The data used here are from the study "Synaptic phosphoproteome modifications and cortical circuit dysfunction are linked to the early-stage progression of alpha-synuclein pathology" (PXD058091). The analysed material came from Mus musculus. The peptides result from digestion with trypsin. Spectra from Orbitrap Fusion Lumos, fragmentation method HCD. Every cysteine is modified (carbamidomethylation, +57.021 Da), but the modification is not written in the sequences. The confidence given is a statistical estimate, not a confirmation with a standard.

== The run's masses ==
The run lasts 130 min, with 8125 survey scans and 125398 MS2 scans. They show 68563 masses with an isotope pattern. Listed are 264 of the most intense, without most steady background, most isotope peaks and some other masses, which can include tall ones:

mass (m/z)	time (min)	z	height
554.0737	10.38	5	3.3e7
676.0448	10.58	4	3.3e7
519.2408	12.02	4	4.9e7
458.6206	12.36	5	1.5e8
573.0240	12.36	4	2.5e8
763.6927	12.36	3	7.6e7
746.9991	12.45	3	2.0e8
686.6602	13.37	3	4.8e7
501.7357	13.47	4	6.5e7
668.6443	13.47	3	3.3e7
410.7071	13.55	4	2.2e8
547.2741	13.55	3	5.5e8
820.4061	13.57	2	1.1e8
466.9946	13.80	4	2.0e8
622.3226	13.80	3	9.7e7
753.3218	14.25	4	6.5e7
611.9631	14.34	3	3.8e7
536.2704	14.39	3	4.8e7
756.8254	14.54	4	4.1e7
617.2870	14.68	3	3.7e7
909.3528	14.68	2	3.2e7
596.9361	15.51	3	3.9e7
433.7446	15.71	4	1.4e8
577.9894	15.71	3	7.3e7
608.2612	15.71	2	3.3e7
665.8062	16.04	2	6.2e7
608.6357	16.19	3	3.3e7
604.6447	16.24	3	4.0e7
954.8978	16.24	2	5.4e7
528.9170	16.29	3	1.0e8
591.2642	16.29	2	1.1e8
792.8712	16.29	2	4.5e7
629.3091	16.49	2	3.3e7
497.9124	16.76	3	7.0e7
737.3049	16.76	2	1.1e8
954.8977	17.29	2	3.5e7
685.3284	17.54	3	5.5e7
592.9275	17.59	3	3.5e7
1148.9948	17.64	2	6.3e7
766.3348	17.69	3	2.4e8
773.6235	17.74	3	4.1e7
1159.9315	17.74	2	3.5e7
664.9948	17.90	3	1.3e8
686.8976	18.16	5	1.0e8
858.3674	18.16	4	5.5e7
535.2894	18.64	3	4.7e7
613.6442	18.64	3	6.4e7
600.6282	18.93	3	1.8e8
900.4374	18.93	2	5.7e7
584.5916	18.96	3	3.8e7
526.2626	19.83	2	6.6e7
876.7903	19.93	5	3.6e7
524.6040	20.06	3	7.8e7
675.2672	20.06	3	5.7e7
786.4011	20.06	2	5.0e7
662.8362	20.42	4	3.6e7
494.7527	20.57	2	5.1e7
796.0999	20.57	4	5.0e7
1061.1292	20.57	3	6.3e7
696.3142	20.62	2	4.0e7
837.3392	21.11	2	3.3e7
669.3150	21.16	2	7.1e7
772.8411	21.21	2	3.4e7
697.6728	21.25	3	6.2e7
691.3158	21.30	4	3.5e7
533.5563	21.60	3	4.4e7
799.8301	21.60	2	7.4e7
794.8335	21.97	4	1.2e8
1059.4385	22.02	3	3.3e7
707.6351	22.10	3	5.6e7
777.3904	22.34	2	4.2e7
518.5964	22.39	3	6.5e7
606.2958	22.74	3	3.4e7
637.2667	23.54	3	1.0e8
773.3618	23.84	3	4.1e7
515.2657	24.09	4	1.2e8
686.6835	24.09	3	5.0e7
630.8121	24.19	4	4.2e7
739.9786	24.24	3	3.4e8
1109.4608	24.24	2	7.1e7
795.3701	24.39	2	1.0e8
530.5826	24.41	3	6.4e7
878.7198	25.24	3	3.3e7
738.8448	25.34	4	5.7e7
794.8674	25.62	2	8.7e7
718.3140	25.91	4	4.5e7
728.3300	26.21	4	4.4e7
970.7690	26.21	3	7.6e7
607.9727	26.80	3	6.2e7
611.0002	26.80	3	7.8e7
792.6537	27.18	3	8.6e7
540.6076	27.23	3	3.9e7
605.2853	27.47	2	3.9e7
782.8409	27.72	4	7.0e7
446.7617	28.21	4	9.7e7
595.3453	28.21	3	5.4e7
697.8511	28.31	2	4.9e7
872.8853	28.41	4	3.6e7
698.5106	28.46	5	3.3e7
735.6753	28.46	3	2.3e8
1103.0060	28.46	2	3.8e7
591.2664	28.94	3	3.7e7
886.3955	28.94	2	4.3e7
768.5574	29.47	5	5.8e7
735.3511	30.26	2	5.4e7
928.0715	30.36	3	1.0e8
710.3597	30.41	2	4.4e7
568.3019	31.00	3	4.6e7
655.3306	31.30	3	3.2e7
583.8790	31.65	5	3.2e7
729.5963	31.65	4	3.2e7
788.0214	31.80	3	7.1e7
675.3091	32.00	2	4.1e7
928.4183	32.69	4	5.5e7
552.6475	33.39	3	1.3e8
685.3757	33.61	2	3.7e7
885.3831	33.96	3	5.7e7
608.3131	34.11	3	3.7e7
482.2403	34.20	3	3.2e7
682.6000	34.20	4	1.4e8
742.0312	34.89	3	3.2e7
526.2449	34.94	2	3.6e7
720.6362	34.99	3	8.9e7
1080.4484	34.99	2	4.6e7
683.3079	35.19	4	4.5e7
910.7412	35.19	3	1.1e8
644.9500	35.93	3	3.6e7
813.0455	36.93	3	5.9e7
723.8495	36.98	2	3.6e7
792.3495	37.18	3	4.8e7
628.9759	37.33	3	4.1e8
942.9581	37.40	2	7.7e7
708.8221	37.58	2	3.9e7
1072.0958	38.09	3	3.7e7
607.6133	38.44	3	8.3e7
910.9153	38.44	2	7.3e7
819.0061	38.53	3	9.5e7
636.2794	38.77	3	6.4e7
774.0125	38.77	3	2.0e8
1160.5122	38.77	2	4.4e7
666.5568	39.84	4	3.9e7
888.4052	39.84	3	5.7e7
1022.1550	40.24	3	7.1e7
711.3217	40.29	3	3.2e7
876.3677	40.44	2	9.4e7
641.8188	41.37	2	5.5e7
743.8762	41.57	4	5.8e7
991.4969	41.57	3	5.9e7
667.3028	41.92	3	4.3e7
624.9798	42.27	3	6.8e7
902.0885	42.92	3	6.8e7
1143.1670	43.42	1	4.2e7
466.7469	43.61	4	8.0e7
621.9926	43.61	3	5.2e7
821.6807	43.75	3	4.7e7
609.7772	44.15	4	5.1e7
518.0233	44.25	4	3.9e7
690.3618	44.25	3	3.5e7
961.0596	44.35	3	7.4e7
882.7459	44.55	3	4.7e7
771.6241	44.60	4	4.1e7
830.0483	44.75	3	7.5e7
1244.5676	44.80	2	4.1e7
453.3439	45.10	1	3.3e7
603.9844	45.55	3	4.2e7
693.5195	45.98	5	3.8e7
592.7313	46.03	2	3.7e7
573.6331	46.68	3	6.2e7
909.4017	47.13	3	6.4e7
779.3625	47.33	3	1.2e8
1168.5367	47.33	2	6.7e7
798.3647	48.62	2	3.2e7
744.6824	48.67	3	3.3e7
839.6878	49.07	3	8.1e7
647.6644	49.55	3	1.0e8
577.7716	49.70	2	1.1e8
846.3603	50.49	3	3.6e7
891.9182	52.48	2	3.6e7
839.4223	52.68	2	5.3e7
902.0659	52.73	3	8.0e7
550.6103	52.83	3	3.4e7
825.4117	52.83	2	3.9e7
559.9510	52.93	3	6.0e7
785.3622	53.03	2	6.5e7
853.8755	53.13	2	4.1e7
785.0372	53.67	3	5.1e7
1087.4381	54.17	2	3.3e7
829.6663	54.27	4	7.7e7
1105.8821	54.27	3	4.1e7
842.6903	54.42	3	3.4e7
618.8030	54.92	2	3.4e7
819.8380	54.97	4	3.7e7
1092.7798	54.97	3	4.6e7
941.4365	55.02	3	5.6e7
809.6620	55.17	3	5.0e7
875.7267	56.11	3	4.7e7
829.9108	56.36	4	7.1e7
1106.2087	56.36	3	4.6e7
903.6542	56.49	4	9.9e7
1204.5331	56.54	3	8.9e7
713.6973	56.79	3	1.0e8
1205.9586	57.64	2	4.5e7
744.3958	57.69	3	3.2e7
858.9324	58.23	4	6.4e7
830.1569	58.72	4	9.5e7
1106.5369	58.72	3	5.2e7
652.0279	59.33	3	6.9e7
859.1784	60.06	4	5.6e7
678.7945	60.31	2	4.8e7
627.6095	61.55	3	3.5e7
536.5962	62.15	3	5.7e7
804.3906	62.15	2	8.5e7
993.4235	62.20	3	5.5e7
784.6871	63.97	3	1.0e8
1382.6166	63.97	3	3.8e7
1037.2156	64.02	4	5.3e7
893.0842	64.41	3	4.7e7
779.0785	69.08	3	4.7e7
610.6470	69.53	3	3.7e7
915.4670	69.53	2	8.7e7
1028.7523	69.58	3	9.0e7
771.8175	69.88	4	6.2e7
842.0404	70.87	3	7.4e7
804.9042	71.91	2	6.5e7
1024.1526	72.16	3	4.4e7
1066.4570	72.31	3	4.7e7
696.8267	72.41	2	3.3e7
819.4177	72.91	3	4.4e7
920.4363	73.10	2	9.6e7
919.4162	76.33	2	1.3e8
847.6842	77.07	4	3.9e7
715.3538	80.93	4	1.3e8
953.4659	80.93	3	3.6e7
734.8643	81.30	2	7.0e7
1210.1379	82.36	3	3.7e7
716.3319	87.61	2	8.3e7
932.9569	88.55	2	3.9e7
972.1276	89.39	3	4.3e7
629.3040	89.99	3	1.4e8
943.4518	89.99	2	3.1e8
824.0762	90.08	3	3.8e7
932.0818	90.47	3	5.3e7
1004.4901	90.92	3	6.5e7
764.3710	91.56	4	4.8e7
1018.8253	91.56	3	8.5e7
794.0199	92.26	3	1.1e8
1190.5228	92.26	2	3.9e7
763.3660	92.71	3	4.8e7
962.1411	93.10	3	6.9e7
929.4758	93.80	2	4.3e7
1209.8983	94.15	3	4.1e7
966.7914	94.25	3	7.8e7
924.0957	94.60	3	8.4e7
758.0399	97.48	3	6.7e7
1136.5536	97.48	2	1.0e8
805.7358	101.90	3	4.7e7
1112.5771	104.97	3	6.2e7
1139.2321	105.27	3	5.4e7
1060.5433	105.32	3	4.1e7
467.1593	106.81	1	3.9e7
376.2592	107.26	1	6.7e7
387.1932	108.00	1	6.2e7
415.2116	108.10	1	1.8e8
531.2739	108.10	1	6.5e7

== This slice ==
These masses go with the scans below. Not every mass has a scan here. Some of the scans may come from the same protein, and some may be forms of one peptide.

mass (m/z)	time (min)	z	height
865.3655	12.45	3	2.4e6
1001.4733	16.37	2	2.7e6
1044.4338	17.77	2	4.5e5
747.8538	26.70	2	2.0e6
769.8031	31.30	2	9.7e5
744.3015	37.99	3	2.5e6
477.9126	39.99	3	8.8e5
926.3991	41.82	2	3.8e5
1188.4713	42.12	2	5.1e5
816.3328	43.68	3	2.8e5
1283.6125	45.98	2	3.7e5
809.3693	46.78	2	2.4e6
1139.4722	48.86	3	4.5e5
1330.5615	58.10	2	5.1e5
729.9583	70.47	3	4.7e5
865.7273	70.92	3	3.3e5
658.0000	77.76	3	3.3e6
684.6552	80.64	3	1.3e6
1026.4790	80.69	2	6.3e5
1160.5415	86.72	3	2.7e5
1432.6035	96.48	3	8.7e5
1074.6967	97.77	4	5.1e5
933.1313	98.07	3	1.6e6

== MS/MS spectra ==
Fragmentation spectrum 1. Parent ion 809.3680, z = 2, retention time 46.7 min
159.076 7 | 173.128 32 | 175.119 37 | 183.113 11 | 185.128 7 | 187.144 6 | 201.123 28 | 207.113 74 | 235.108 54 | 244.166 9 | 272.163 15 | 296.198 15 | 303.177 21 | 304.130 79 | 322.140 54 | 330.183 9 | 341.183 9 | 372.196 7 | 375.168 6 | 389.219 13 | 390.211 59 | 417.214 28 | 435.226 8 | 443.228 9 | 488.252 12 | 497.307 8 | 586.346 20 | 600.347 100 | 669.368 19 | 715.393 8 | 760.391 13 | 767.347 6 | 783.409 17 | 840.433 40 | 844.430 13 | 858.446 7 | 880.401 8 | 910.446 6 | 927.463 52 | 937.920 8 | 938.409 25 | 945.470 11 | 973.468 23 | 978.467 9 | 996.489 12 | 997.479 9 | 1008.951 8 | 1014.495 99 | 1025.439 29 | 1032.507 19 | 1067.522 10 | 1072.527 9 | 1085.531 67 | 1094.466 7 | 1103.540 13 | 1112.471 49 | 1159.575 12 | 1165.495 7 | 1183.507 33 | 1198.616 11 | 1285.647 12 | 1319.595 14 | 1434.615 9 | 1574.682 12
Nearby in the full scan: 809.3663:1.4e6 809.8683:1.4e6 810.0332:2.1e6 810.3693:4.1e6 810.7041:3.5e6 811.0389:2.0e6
Peak assignments: [(600.347, "y5"), (1014.495, "y10-98"), (304.130, "b3-18"), (207.113, "a2"), (1085.531, "y11-98"), (390.211, "y3"), (235.108, "b2"), (322.140, "b3"), (927.463, "y9-98"), (1112.471, "y10"), (840.433, "y8-98"), (175.119, "y1"), (1183.507, "y11"), (173.128, "internal-SL-28"), (1025.439, "y9"), (417.214, "b4-18"), (201.123, "internal-SL"), (938.409, "y8"), (303.177, "y2"), (669.368, "y6-98"), (783.409, "y7-98"), (272.163, "internal-SLA"), (488.252, "b5-18"), (1285.647, "y13-98"), (183.113, "internal-SL-18"), (1198.616, "y12-98"), (435.226, "b4"), (372.196, "y3-18"), (1165.495, "y11-18"), (159.076, "internal-AS"), (185.128, "internal-LA"), (1094.466, "y10-18"), (767.347, "y6")]
Top hit: SFSLASSGNS[Phospho]PISQR (99%)

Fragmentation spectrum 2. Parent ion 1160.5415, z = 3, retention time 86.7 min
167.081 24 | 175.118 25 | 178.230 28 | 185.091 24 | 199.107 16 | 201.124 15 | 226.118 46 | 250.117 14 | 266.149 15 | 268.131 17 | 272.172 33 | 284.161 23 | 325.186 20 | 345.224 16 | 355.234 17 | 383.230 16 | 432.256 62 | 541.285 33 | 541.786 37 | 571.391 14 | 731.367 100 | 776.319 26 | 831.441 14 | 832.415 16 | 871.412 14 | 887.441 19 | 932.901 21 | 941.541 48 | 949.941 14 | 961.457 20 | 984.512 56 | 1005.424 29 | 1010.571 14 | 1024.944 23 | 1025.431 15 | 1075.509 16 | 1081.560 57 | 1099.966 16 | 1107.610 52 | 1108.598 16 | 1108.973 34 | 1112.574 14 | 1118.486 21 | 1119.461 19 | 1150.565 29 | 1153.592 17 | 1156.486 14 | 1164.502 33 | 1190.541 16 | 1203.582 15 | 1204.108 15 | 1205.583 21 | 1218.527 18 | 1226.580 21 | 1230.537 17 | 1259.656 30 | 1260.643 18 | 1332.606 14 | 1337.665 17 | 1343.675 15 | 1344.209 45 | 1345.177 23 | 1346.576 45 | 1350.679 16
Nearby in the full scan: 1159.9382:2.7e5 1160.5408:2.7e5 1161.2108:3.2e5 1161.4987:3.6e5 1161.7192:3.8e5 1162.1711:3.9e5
Peak assignments: [(731.367, "y7"), (432.256, "y4"), (1081.560, "y11"), (984.512, "y10"), (541.786, "y11^2 13C"), (541.285, "y11^2"), (1259.656, "y24-98^2"), (175.118, "y1"), (284.161, "internal-VPS"), (383.230, "internal-PALT"), (266.149, "internal-VPS-18")]
Top hit: YSDGGTDPALTRPEMPTLESLS[Phospho]PPGVPSDGISR (75%); YSDGGTDPALTRPEMPTLES[Phospho]LSPPGVPSDGISR (15%)
The fragments leave the site open.

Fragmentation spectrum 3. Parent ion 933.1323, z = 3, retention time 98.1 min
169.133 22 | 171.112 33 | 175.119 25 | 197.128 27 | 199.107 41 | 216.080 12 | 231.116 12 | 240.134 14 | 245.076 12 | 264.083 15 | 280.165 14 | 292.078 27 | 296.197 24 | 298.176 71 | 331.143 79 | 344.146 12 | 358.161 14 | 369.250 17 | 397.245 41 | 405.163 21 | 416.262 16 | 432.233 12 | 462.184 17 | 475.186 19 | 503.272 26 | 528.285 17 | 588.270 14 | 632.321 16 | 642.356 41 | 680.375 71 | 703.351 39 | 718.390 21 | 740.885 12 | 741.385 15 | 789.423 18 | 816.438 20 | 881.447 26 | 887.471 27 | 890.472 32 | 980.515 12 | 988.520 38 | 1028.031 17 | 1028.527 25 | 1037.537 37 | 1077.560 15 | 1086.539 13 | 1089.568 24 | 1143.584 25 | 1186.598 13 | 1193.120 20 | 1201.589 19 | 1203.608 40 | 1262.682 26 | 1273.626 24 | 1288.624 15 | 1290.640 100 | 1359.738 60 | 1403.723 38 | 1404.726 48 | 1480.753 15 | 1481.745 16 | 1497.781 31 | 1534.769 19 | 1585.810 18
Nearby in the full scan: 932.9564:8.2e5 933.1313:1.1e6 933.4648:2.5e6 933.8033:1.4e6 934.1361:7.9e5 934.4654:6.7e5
Peak assignments: [(680.375, "y12^2"), (298.176, "b3"), (1359.738, "y12"), (199.107, "b2"), (397.245, "b4"), (642.356, "y6"), (1037.537, "y9"), (171.112, "a2"), (890.472, "y8"), (1262.682, "y11"), (175.119, "y1"), (296.197, "internal-PVV"), (718.390, "internal-PPKFTF"), (475.186, "internal-MVDE"), (1534.769, "b15-98"), (789.423, "y7"), (528.285, "b5"), (369.250, "a4"), (416.262, "y4"), (358.161, "internal-DEI"), (280.165, "b3-18"), (344.146, "internal-VDE")]
Top hit: TPVVMVDEILSSS[Phospho]PPKFTFPEAGLR (55%); TPVVMVDEILS[Phospho]SSPPKFTFPEAGLR (30%); TPVVMVDEILSS[Phospho]SPPKFTFPEAGLR (10%)
The fragments leave the site open.
Likely also present: AVCMLSNTTAIAEAWAR/2 at m/z 932.96, with b3 331.143, y3 432.233, b4 462.184, y4 503.272, y6 703.351, y7 816.438, y8 887.471, y9 988.520, y10 1089.568, y11 1203.608, y12 1290.640, y13 1403.723

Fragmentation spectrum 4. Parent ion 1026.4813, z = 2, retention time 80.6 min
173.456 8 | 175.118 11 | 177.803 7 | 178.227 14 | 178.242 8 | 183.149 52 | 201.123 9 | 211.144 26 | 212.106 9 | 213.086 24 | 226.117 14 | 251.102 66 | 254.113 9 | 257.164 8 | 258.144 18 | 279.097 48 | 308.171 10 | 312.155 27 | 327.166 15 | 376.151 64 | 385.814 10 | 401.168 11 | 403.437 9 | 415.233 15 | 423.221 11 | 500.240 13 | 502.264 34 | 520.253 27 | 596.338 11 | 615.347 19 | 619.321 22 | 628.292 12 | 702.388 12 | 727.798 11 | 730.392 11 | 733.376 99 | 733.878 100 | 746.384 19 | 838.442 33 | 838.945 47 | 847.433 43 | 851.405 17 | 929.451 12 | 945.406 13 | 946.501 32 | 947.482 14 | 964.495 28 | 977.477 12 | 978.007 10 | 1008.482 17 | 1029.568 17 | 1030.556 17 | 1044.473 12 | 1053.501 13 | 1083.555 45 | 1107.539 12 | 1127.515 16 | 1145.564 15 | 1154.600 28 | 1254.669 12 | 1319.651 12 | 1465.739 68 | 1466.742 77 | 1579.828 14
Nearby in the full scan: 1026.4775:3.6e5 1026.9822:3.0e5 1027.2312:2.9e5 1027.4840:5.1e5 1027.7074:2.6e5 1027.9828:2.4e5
Peak assignments: [(733.878, "y14-98^2 13C"), (733.376, "y14-98^2"), (1466.742, "y14-98 13C"), (1465.739, "y14-98"), (251.102, "a2"), (376.151, "b3"), (183.149, "internal-PL-28"), (279.097, "b2"), (838.945, "y16-98^2 13C"), (1083.555, "y10-98"), (847.433, "y8-98"), (502.264, "y5-98"), (838.442, "y16-98^2"), (946.501, "y9-98"), (1154.600, "y11-98"), (312.155, "internal-PDV"), (520.253, "internal-PDVAH"), (211.144, "internal-PL"), (213.086, "internal-PD"), (619.321, "internal-PDVAHV"), (615.347, "y6-98"), (746.384, "y7-98"), (258.144, "y2-17"), (1008.482, "b9"), (415.233, "y4-98"), (945.406, "y8"), (977.477, "p-98^2"), (1044.473, "y9"), (1107.539, "b10"), (423.221, "internal-PLPD"), (308.171, "internal-VAH"), (201.123, "internal-VT")]
Top hit: DYPLPDVAHVTMLSAS[Phospho]QK (75%); DYPLPDVAHVTMLS[Phospho]ASQK (20%)
The fragments leave the site open.

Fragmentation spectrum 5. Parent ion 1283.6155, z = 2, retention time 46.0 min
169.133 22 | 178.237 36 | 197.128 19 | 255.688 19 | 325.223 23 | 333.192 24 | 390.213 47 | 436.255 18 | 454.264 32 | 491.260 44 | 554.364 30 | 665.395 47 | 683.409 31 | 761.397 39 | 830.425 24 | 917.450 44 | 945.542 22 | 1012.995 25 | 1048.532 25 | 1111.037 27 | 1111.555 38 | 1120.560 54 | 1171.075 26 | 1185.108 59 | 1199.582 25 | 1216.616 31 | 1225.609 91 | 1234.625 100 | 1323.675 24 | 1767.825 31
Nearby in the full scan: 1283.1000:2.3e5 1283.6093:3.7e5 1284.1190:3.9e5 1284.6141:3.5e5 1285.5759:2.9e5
Peak assignments: [(1234.625, "p-98^2"), (665.395, "b6-18"), (390.213, "y3"), (917.450, "y10-98"), (491.260, "y4"), (761.397, "y8"), (454.264, "internal-PVKE"), (683.409, "b6"), (554.364, "b5"), (333.192, "y2"), (325.223, "internal-PVK"), (169.133, "internal-PV-28"), (197.128, "internal-PV")]
Top hit: KTPVKEPNSENVDISS[Phospho]GGGVTGWK (80%); KTPVKEPNSENVDIS[Phospho]SGGGVTGWK (5%); KTPVKEPNS[Phospho]ENVDISSGGGVTGWK (5%)
The fragments leave the site open.

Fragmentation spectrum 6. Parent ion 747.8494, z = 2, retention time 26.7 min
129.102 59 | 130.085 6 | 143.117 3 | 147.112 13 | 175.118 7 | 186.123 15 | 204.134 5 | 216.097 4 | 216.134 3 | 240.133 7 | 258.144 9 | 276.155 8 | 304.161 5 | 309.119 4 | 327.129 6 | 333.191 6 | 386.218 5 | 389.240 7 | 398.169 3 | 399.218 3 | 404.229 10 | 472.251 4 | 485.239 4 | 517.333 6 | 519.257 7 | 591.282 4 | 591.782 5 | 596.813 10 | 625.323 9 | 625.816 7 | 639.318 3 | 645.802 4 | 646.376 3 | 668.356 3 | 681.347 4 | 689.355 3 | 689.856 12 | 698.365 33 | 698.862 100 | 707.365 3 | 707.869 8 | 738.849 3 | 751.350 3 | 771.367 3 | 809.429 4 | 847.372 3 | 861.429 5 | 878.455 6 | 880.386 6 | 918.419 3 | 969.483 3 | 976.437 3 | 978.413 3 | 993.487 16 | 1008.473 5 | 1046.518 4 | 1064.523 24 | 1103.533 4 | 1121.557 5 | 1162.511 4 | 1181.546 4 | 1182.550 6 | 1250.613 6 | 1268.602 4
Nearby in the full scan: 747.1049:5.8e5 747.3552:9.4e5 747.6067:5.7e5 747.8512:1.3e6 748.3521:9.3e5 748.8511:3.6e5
Peak assignments: [(698.862, "p-98^2"), (129.102, "y1-18"), (1064.523, "y9-98"), (993.487, "y8-98"), (186.123, "internal-GK"), (147.112, "y1"), (596.813, "y10-98^2"), (404.229, "b4"), (258.144, "y2-18"), (625.323, "y11-98^2"), (276.155, "y2"), (389.240, "y3"), (519.257, "b5"), (878.455, "y7-98"), (130.085, "y1-17"), (333.191, "b3"), (880.386, "b8-98"), (1250.613, "b11-98"), (517.333, "y4"), (1121.557, "b10-98"), (1008.473, "b9-98"), (386.218, "b4-18"), (645.802, "y10^2"), (809.429, "y6"), (1162.511, "y9"), (646.376, "y5"), (751.350, "b7-98"), (976.437, "y7"), (738.849, "p-18^2")]
Top hit: FGKADS[Phospho]YEKLEK (99%)

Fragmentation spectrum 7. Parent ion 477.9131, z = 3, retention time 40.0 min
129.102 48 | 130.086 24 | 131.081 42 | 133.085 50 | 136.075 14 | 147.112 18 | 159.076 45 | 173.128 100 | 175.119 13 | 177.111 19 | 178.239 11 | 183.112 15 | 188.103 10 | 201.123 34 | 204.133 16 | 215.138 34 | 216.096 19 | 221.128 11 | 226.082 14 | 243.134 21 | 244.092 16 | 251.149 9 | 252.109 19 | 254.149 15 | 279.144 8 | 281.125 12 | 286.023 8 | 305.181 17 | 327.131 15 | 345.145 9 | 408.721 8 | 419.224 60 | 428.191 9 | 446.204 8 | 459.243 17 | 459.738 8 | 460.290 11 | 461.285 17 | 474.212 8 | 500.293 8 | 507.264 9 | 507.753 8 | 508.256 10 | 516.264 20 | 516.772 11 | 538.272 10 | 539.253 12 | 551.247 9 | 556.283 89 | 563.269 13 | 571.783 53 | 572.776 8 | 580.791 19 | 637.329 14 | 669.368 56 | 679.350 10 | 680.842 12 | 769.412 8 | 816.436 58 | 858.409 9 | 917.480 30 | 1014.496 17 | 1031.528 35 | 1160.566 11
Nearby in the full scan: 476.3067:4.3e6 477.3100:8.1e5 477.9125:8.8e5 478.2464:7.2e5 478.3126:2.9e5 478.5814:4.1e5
Peak assignments: [(173.128, "internal-SL-28"), (556.283, "y5"), (419.224, "y4"), (816.436, "y7"), (669.368, "y6"), (571.783, "y10-18^2"), (129.102, "y1-18"), (159.076, "b2"), (131.081, "a2"), (1031.528, "y9"), (215.138, "internal-LE-28"), (201.123, "internal-SL"), (917.480, "y8"), (130.086, "y1-17"), (243.134, "internal-LE"), (516.264, "y9^2"), (252.109, "internal-HN"), (580.791, "y10^2"), (216.096, "internal-NT"), (147.112, "y1"), (1014.496, "y9-17"), (459.243, "y8^2"), (305.181, "y3"), (244.092, "internal-EN"), (204.133, "y2"), (254.149, "b3-18"), (183.112, "internal-SL-18"), (226.082, "internal-EN-18"), (637.329, "y11^2"), (539.253, "y5-17"), (680.842, "y12^2"), (1160.566, "y10"), (538.272, "y5-18"), (508.256, "y9-17^2 13C"), (188.103, "internal-NT-28"), (251.149, "internal-IH"), (507.753, "y9-17^2"), (408.721, "y7^2")]
Top hit: ASLENTFIHNTGK (99%)

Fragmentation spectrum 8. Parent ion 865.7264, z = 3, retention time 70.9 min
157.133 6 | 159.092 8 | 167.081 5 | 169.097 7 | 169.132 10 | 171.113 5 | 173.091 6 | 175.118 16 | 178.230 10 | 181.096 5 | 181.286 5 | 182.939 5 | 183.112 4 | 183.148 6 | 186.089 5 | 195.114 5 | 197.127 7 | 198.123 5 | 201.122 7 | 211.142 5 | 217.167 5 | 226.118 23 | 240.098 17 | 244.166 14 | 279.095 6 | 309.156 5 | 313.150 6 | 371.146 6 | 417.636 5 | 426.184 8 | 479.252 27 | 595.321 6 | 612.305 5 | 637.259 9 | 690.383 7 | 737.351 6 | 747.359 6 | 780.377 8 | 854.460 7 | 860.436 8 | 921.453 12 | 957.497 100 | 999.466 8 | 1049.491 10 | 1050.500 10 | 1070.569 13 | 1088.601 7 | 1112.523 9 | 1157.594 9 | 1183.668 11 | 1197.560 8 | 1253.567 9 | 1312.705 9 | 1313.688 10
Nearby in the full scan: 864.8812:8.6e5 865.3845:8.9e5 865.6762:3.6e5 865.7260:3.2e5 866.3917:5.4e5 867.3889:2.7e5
Peak assignments: [(957.497, "y8"), (479.252, "y8^2"), (226.118, "internal-QP"), (240.098, "b2-18"), (175.118, "y1"), (1070.569, "y9"), (921.453, "y16-17^2"), (1183.668, "y10"), (1312.705, "y11"), (860.436, "y7"), (159.092, "W immonium"), (313.150, "internal-PQS"), (183.148, "internal-LP-28"), (211.142, "internal-LP"), (198.123, "internal-QP-28")]
Top hit: EQPQSS[Phospho]SGESWELLPGKEELER (25%); EQPQS[Phospho]SSGESWELLPGKEELER (25%); EQPQSSS[Phospho]GESWELLPGKEELER (20%); EQPQSSSGES[Phospho]WELLPGKEELER (15%)
The fragments leave the site open.

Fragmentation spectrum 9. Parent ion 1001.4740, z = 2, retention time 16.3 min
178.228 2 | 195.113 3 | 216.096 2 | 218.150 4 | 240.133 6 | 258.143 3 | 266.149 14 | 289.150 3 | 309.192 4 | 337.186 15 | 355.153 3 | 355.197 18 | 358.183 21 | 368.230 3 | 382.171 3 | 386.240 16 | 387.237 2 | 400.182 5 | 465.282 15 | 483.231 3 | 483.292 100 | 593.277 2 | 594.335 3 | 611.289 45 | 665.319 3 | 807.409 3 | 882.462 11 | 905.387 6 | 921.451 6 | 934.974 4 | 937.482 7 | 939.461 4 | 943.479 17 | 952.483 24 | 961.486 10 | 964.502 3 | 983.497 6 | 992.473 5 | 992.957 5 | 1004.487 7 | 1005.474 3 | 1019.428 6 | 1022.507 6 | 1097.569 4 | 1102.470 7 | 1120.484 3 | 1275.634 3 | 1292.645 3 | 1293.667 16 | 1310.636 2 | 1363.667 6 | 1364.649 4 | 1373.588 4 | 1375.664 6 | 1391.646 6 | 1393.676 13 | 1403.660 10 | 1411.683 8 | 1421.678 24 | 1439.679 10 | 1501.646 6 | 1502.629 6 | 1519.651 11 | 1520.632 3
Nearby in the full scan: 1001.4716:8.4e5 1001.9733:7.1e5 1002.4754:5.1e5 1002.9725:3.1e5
Peak assignments: [(483.292, "y5"), (611.289, "b6-98"), (1421.678, "b14-98"), (952.483, "p-98^2"), (358.183, "b3"), (386.240, "y4"), (1293.667, "y13"), (337.186, "internal-PPAA"), (266.149, "internal-PPA"), (1519.651, "b14"), (882.462, "y9"), (1102.470, "b10-18"), (1022.507, "b10-98"), (905.387, "b8"), (1501.646, "b14-18"), (1502.629, "b14-17"), (240.133, "internal-PAA"), (1019.428, "b9"), (921.451, "b9-98"), (992.957, "p-17^2"), (400.182, "internal-NTPS"), (992.473, "p-18^2"), (1097.569, "y11"), (218.150, "y2"), (1373.588, "b13-18"), (195.113, "internal-PP"), (1120.484, "b10"), (807.409, "b8-98"), (368.230, "y4-18"), (216.096, "internal-NT")]
Top hit: NSRPSS[Phospho]PVNTPSSQPPAAK (80%); NSRPS[Phospho]SPVNTPSSQPPAAK (10%)
The fragments leave the site open.

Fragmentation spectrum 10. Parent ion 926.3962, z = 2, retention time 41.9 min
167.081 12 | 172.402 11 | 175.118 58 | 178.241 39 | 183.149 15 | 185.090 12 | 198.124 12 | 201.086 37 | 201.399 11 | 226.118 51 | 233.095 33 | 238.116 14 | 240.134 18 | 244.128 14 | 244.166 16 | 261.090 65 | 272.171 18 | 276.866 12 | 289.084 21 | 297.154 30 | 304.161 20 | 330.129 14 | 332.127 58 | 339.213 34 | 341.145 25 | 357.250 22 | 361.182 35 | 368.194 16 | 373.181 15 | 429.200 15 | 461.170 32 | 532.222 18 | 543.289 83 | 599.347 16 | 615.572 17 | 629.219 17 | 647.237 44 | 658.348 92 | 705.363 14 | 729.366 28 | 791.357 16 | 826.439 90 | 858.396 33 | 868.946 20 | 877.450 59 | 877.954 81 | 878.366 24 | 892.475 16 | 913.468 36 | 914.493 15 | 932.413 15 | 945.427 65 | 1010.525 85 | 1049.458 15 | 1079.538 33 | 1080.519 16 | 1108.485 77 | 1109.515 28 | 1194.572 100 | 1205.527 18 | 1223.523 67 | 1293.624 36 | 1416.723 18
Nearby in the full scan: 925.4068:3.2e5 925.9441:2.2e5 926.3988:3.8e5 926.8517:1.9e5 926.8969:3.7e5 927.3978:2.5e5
Peak assignments: [(1194.572, "y12-98"), (658.348, "y6"), (826.439, "y8"), (1010.525, "y10"), (543.289, "y5-18"), (261.090, "b2"), (332.127, "b3"), (175.118, "y1"), (201.086, "internal-EA"), (913.468, "y9"), (361.182, "y3"), (233.095, "a2"), (1079.538, "y11-98"), (461.170, "b4"), (304.161, "y2"), (429.200, "internal-EAEV"), (330.129, "internal-EAE"), (167.081, "internal-PS-18"), (185.090, "internal-PS")]
Top hit: MEAEVDS[Phospho]PSPAPSLGER (99%)

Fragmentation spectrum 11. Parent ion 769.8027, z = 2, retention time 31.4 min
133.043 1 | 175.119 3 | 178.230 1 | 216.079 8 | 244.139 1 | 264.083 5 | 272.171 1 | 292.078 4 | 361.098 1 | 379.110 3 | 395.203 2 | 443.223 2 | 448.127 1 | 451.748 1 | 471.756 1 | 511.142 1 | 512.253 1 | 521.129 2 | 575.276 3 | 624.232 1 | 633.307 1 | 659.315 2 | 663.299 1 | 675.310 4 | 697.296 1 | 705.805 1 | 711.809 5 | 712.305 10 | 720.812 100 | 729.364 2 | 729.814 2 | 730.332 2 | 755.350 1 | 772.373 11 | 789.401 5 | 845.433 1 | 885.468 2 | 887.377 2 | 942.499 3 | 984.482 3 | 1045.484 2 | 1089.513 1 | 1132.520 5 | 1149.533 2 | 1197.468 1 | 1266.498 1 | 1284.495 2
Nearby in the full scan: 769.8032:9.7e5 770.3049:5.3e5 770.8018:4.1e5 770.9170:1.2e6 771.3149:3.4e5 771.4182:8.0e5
Peak assignments: [(720.812, "p-98^2"), (264.083, "a2"), (789.401, "y6-98"), (292.078, "b2"), (379.110, "b3"), (175.119, "y1"), (575.276, "y9-98^2"), (887.377, "y6"), (521.129, "b4-18"), (395.203, "y6-98^2"), (133.043, "a1"), (451.748, "y7-98^2"), (361.098, "b3-18"), (244.139, "y2-98"), (1266.498, "b10-98")]
Top hit: CMSCLPYRES[Phospho]R (99%)

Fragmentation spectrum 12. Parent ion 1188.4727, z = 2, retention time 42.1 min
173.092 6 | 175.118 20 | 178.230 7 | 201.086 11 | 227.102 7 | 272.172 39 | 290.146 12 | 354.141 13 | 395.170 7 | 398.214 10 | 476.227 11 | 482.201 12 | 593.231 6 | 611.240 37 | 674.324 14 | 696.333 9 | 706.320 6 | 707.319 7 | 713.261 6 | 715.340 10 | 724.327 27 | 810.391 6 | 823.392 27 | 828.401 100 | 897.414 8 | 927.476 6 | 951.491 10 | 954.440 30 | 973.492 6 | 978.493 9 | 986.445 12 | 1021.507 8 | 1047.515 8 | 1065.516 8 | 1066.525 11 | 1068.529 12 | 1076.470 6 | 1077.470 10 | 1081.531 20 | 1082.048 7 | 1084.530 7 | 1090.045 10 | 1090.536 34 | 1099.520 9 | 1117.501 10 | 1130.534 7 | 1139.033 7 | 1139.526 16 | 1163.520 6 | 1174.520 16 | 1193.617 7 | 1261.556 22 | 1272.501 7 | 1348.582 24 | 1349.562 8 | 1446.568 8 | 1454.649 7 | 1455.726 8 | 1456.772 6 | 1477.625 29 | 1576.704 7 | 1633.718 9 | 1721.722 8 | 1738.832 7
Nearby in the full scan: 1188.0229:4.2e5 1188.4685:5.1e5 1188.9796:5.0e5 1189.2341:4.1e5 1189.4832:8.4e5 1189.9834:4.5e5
Peak assignments: [(828.401, "y7"), (954.440, "y9-98"), (1477.625, "y14-98"), (1348.582, "y13-98"), (1261.556, "y12-98"), (175.118, "y1"), (1174.520, "y11-98"), (674.324, "y5"), (290.146, "y2"), (201.086, "b2"), (476.227, "y3"), (1117.501, "y10-98"), (1633.718, "y16-98"), (1446.568, "y13"), (897.414, "y8-98"), (1576.704, "y15-98"), (1272.501, "y11"), (173.092, "a2"), (810.391, "y7-18")]
Top hit: AEENNSGVESSGYGS[Phospho]PGPTWDR (99%)

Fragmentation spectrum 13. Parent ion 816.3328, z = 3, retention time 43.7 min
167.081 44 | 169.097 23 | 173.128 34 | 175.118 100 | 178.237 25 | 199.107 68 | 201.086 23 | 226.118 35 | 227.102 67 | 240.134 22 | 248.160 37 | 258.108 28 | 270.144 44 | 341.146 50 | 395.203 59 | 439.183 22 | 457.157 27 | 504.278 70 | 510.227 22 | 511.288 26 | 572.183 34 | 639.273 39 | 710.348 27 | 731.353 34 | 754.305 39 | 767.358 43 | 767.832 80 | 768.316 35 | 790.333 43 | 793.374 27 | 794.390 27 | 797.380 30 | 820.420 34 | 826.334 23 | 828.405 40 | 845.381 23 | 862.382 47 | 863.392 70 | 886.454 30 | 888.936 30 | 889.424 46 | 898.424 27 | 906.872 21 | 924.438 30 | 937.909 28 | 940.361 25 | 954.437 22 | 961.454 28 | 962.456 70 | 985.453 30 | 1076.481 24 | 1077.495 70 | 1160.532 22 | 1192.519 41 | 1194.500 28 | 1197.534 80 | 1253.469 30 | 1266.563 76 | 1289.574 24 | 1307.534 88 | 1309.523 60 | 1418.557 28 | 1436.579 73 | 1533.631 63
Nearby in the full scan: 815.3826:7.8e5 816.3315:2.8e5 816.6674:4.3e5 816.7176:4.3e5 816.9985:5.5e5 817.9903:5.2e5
Peak assignments: [(175.118, "y1"), (828.405, "y7"), (731.353, "y6"), (201.086, "b2"), (954.437, "y9-98")]
Top hit: AEAENNSGVESSGYGS[Phospho]PGPTWDR (35%); KVVDYSQFQES[Phospho]DDADEDYGR selected as M+1 (15%); AEAENNS[Phospho]GVESSGYGSPGPTWDR (10%); AEAENNSGVESS[Phospho]GYGSPGPTWDR (5%)

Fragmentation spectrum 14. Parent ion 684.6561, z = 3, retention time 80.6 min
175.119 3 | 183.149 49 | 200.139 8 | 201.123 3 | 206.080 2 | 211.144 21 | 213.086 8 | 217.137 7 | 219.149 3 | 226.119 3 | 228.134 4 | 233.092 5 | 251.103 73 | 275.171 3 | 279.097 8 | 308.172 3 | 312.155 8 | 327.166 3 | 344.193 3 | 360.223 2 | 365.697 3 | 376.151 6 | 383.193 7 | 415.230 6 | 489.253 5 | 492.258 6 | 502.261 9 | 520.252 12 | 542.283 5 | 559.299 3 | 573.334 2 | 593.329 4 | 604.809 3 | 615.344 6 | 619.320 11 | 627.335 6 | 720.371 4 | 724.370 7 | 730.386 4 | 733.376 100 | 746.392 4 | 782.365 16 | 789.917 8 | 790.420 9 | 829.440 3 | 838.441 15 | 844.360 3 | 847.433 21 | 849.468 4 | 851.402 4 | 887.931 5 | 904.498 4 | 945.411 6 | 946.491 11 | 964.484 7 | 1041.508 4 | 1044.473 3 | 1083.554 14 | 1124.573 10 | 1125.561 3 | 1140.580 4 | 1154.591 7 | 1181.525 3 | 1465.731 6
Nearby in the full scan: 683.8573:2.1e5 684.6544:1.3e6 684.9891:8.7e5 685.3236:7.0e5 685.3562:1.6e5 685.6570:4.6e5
Peak assignments: [(733.376, "y14-98^2"), (251.103, "a2"), (183.149, "internal-PL-28"), (847.433, "y8-98"), (211.144, "internal-PL"), (782.365, "y14^2"), (838.441, "y16-98^2"), (1083.554, "y10-98"), (520.252, "internal-PDVAH"), (619.320, "internal-PDVAHV"), (946.491, "y9-98"), (502.261, "y5-98"), (790.420, "y15-98^2 13C"), (312.155, "internal-PDV"), (279.097, "b2"), (789.917, "y15-98^2"), (213.086, "internal-PD"), (1154.591, "y11-98"), (383.193, "internal-PDVA"), (376.151, "b3"), (945.411, "y8"), (1465.731, "y14-98"), (415.230, "y4-98"), (627.335, "y12-98^2"), (615.344, "y6-98"), (542.283, "y10-98^2"), (746.392, "y7-98"), (593.329, "internal-PLPDVA"), (308.172, "y6-98^2"), (1181.525, "y10"), (344.193, "y3-98"), (201.123, "internal-VT"), (275.171, "y2"), (844.360, "y7"), (1044.473, "y9")]
Top hit: DYPLPDVAHVTMLSAS[Phospho]QK (90%); DYPLPDVAHVTMLS[Phospho]ASQK (10%)
The fragments leave the site open.

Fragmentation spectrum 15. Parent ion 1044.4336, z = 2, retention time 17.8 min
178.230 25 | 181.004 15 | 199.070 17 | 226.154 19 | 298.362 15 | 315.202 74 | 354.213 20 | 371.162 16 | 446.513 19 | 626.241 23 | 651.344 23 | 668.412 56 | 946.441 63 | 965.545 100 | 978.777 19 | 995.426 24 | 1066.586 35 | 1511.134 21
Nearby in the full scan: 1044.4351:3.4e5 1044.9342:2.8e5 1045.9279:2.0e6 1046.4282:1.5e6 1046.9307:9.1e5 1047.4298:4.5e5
Peak assignments: [(965.545, "y9"), (315.202, "y3"), (668.412, "y6"), (1066.586, "y10"), (995.426, "p-98^2"), (651.344, "internal-PEAPKQ"), (354.213, "internal-PKQ"), (226.154, "internal-PK"), (371.162, "b4-98")]
Top hit: TAS[Phospho]EGS[Phospho]EAETPEAPKQPAK (40%); T[Phospho]ASEGS[Phospho]EAETPEAPKQPAK (30%); T[Phospho]AS[Phospho]EGSEAETPEAPKQPAK (10%)
The fragments leave the site open.

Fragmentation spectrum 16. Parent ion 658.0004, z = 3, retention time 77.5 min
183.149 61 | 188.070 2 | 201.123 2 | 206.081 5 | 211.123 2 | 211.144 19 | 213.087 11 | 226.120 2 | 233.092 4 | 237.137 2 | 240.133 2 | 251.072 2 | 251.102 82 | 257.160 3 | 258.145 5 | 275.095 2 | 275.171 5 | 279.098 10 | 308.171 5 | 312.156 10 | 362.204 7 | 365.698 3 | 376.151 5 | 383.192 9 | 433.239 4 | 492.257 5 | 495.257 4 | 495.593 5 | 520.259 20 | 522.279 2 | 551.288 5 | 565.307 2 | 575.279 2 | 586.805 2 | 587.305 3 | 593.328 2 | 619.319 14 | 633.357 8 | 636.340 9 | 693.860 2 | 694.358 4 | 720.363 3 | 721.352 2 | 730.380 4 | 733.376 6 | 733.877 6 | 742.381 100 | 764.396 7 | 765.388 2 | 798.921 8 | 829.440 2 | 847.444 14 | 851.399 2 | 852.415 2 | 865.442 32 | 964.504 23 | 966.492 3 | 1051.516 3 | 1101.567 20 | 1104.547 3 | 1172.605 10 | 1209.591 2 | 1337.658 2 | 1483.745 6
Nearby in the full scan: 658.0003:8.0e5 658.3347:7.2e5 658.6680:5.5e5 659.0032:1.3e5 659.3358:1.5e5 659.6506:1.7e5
Relative to scan 14, this peptide measures about 79.97 Da lighter. Recurring here: scan 14's b2, b3 and y2. Shifted by that mass, divided by the ion's charge: scan 14's y7 to 764.396, y8 to 865.442, y9 to 964.504, y10 to 1101.567, y14^2 to 742.381.
Peak assignments: [(742.381, "y14^2"), (251.102, "a2"), (183.149, "internal-PL-28"), (865.442, "y8"), (964.504, "y9"), (1101.567, "y10"), (211.144, "internal-PL"), (847.444, "y16^2"), (619.319, "internal-PDVAHV"), (213.087, "internal-PD"), (1172.605, "y11"), (312.156, "internal-PDV"), (279.098, "b2"), (636.340, "y12^2"), (383.192, "internal-PDVA"), (633.357, "y6"), (798.921, "y15^2"), (764.396, "y7"), (362.204, "y3"), (733.376, "y14-18^2"), (733.877, "y14-18^2 13C"), (1483.745, "y14"), (376.151, "b3"), (275.171, "y2"), (308.171, "y6-18^2"), (551.288, "y10^2"), (258.145, "y2-17"), (433.239, "y4"), (694.358, "y13^2 13C"), (257.160, "y2-18"), (693.860, "y13^2"), (593.328, "internal-PLPDVA"), (586.805, "y11^2"), (201.123, "internal-VT")]
Top hit: DYPLPDVAHVTMLSASQK (99%)

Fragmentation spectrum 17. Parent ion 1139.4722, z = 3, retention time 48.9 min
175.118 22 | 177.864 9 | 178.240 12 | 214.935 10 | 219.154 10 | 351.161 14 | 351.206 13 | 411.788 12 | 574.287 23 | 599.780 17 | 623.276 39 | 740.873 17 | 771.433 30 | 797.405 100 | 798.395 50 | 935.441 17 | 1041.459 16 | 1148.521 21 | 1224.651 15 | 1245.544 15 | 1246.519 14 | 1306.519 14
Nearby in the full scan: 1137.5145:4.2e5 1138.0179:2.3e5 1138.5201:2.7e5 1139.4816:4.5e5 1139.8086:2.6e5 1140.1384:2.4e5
Peak assignments: [(797.405, "y6"), (623.276, "y10^2"), (574.287, "y10-98^2"), (175.118, "y1"), (1245.544, "y10"), (1306.519, "b11")]
Top hit: MDNEDKQETQSPTMSPLAS[Phospho]PPSS[Phospho]PPHYQR selected as M+1 (35%); MDNEDKQETQSPTMS[Phospho]PLASPPSS[Phospho]PPHYQR selected as M+1 (15%)
The fragments leave the site open.

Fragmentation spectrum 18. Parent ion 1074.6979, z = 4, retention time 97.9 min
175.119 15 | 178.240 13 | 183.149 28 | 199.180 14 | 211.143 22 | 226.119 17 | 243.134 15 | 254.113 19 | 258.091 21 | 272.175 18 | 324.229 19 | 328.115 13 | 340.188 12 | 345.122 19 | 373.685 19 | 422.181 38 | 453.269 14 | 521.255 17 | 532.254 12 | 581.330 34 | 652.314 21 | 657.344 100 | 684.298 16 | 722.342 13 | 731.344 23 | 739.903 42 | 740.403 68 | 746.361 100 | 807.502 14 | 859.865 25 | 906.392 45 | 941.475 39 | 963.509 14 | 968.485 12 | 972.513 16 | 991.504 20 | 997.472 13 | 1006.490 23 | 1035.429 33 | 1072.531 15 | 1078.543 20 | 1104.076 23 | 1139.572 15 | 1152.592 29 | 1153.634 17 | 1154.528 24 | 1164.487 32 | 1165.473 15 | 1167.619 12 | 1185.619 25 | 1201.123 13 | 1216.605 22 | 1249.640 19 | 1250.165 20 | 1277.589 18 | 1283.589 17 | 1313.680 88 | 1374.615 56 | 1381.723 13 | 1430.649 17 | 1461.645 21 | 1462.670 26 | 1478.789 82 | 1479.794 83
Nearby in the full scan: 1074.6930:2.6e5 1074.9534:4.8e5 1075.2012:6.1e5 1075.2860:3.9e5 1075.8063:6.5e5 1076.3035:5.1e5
Peak assignments: [(746.361, "y6"), (1313.680, "b11"), (1374.615, "y11"), (906.392, "y7"), (422.181, "y3"), (581.330, "internal-PLLEQ"), (1035.429, "y8"), (1164.487, "y9"), (859.865, "y14^2"), (1461.645, "y12"), (324.229, "b3"), (345.122, "internal-PCS"), (373.685, "y6^2"), (521.255, "y4"), (684.298, "internal-PCSPLE"), (175.119, "y1"), (199.180, "a2"), (453.269, "internal-PLLE"), (807.502, "b7"), (1167.619, "b10-17"), (340.188, "internal-PLE")]
Top hit: LIPLLEQPVT[Phospho]EDDS[Phospho]EEEFFDAPCSPLEECPQVSCR (80%)

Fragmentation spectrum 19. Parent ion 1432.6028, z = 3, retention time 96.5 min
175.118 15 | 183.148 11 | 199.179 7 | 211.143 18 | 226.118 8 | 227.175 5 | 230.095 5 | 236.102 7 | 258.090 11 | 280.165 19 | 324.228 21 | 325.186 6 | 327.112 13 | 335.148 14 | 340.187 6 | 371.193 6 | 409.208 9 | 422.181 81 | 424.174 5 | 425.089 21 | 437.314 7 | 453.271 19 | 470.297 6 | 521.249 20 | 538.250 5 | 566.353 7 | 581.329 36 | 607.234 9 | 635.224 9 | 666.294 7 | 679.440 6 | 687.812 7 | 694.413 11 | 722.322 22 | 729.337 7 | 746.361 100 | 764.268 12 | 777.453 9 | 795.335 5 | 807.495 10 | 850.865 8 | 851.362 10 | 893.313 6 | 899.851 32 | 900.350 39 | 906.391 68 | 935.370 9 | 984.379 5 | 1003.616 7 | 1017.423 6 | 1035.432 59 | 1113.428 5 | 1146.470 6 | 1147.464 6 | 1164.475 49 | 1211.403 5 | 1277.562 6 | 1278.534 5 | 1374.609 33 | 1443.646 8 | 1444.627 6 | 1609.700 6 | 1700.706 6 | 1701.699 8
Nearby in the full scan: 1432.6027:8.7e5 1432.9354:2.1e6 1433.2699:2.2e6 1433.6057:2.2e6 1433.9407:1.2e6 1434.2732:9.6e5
Peak assignments: [(746.361, "y6"), (422.181, "y3"), (906.391, "y7"), (1035.432, "y8"), (1164.475, "y9"), (900.350, "y14^2 13C"), (581.329, "internal-PLLEQ"), (1374.609, "y11"), (899.851, "y14^2"), (722.322, "y12-98^2"), (425.089, "internal-PCS[Phospho]"), (324.228, "b3"), (521.249, "y4"), (453.271, "internal-PLLE"), (211.143, "internal-IP"), (175.118, "y1"), (335.148, "y2"), (764.268, "internal-PCS[Phospho]PLE"), (183.148, "internal-IP-28"), (258.090, "internal-PC"), (851.362, "y14-98^2 13C"), (807.495, "b7"), (635.224, "internal-PCS[Phospho]PL"), (935.370, "y15^2"), (1701.699, "y14-98 13C"), (226.118, "internal-QP"), (850.865, "y14-98^2"), (1443.646, "y12-98"), (437.314, "b4"), (1003.616, "b9"), (199.179, "a2"), (729.337, "y6-17"), (687.812, "y11^2"), (679.440, "b6"), (371.193, "internal-LEQ"), (1277.562, "y10"), (1017.423, "y8-18"), (1147.464, "y9-18 13C"), (1700.706, "y14-98"), (1146.470, "y9-18"), (325.186, "internal-QPV"), (340.187, "internal-PLE"), (227.175, "b2"), (230.095, "internal-PC-28")]
Top hit: LIPLLEQPVTEDDS[Phospho]EEEFFDAPCS[Phospho]PLEECPQVSCR (60%); LIPLLEQPVT[Phospho]EDDSEEEFFDAPCS[Phospho]PLEECPQVSCR (40%)
The fragments leave the site open.

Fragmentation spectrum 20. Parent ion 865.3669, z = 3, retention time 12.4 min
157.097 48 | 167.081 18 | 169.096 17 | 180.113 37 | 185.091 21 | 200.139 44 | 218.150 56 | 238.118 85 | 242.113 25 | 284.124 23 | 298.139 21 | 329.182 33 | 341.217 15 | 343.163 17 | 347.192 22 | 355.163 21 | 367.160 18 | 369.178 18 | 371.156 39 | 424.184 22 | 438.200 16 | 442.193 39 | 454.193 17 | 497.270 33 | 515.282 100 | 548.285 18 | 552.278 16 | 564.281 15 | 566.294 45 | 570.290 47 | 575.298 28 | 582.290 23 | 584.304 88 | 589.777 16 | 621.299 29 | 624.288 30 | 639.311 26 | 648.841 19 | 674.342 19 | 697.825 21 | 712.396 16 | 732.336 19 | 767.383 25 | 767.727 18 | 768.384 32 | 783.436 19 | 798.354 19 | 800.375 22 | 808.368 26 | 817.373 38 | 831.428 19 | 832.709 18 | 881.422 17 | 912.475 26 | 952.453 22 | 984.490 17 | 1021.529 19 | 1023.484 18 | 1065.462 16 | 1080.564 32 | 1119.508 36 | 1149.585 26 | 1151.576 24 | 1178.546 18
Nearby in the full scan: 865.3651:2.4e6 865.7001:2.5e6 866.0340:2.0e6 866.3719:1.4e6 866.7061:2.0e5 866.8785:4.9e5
Peak assignments: no assignments
Top hit: unidentified

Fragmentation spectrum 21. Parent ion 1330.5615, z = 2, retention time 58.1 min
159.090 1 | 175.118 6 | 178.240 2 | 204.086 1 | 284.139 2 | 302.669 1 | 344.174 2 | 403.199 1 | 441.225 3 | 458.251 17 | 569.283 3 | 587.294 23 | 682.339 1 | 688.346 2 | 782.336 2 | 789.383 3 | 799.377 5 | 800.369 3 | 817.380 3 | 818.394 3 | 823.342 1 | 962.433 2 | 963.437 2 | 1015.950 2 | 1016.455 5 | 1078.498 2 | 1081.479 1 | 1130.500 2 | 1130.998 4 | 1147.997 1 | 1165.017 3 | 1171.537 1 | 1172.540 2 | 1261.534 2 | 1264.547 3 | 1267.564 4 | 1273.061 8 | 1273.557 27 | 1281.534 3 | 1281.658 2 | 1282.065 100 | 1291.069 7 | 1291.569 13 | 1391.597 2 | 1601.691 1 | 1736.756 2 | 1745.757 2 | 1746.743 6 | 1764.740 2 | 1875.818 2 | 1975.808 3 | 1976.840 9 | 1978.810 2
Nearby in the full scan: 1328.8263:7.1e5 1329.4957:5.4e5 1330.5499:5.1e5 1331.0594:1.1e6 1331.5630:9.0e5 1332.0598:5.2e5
Peak assignments: [(587.294, "y4"), (458.251, "y3"), (175.118, "y1"), (799.377, "y6"), (441.225, "y3-17"), (569.283, "y4-18"), (817.380, "b7-98"), (1165.017, "y19-17^2"), (1391.597, "y11"), (1745.757, "y14"), (1015.950, "y16^2"), (782.336, "y6-17"), (963.437, "y7 13C"), (688.346, "b6-98"), (344.174, "y2-17"), (1172.540, "b10-98 13C"), (962.433, "y7"), (403.199, "b4-98"), (1171.537, "b10-98"), (159.090, "W immonium")]
Top hit: S[Phospho]FSVEREPQENNSNYPDEPWR (55%); SFS[Phospho]VEREPQENNSNYPDEPWR (40%)
The fragments leave the site open.

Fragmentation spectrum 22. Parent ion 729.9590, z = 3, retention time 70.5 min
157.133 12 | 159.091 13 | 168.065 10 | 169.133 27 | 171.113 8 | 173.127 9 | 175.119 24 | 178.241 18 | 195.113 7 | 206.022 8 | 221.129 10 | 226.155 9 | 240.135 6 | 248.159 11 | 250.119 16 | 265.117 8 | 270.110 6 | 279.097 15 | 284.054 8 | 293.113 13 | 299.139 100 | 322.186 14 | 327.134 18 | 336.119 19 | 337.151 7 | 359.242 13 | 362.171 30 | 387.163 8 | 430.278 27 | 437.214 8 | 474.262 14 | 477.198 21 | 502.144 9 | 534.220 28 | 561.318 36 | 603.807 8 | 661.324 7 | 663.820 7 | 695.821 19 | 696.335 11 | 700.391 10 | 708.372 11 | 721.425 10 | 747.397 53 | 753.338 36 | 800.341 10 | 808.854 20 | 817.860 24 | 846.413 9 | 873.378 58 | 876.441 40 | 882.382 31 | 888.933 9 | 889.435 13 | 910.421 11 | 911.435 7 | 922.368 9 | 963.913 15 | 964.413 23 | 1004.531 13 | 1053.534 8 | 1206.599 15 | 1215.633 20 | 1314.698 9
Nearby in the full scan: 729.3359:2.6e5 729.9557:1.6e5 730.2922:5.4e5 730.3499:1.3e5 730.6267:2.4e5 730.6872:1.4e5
Peak assignments: [(299.139, "a2"), (747.397, "y6"), (876.441, "y7"), (561.318, "y5"), (753.338, "y13-98^2"), (882.382, "y15-98^2"), (430.278, "y4"), (175.119, "y1"), (817.860, "y14-98^2"), (964.413, "y16-98^2 13C"), (695.821, "y12-98^2"), (327.134, "b2"), (963.913, "y16-98^2"), (1206.599, "y10"), (1004.531, "y8"), (159.091, "W immonium"), (293.113, "internal-YE"), (359.242, "y3"), (922.368, "y15-18^2"), (265.117, "internal-YE-28"), (603.807, "y10^2"), (661.324, "y11^2")]
Top hit: YYEEDS[Phospho]DSDKEWMAALR (99%)

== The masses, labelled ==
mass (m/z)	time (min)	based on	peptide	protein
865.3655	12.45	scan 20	unlabelled	-
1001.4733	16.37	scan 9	NSRPSS[Phospho]PVNTPSSQPPAAK (site uncertain)	Enah
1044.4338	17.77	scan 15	TAS[Phospho]EGS[Phospho]EAETPEAPKQPAK (only a guess)	Larp7, if the peptide is right
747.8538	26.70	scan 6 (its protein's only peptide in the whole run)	FGKADS[Phospho]YEKLEK	Cdk14 (rests on one peptide)
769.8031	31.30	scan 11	CMSCLPYRES[Phospho]R	Ptprz1
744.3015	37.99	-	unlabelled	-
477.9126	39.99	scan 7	ASLENTFIHNTGK	Ptprz1
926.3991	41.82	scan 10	MEAEVDS[Phospho]PSPAPSLGER	Chd3
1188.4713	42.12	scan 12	AEENNSGVESSGYGS[Phospho]PGPTWDR	Dhx9
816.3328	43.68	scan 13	AEAENNSGVESSGYGS[Phospho]PGPTWDR (only a guess)	a variant or close relative of Dhx9, if the peptide is right
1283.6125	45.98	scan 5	KTPVKEPNSENVDISS[Phospho]GGGVTGWK (site uncertain)	Rab10
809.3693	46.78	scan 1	SFSLASSGNS[Phospho]PISQR	Osbpl11
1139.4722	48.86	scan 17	MDNEDKQETQSPTMSPLAS[Phospho]PPSS[Phospho]PPHYQR selected as M+1 (only a guess)	Reps2, if the peptide is right
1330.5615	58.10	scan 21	S[Phospho]FSVEREPQENNSNYPDEPWR (site uncertain)	Reps2
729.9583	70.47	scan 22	YYEEDS[Phospho]DSDKEWMAALR	Pja1
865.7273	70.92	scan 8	EQPQSS[Phospho]SGESWELLPGKEELER (site uncertain)	Pja1
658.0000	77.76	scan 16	DYPLPDVAHVTMLSASQK	Cox4i1
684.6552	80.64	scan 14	DYPLPDVAHVTMLSAS[Phospho]QK (site uncertain)	Cox4i1
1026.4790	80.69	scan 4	DYPLPDVAHVTMLSAS[Phospho]QK (site uncertain)	Cox4i1
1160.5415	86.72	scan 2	YSDGGTDPALTRPEMPTLESLS[Phospho]PPGVPSDGISR (site uncertain)	Nuak1
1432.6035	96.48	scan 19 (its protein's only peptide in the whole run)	LIPLLEQPVTEDDS[Phospho]EEEFFDAPCS[Phospho]PLEECPQVSCR (site uncertain)	Vps13a (rests on one peptide)
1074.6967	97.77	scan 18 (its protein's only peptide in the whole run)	LIPLLEQPVT[Phospho]EDDS[Phospho]EEEFFDAPCSPLEECPQVSCR (uncertain)	Vps13a, if the peptide is right (rests on one peptide)
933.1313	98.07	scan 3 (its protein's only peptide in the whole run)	TPVVMVDEILSSS[Phospho]PPKFTFPEAGLR (site uncertain)	Slc24a4 (rests on one peptide)

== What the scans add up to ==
- Scans 7 and 11: 2 peptides of Receptor-type tyrosine-protein phosphatase zeta (Ptprz1, B9EKR1). These scans cover residues 88-100 and 1448-1458 of its 2312 residues.
- Scans 8 and 22: 2 peptides of E3 ubiquitin-protein ligase Praja-1 (Pja1, O55176). These scans cover residues 312-328 and 335-356 of its 578 residues.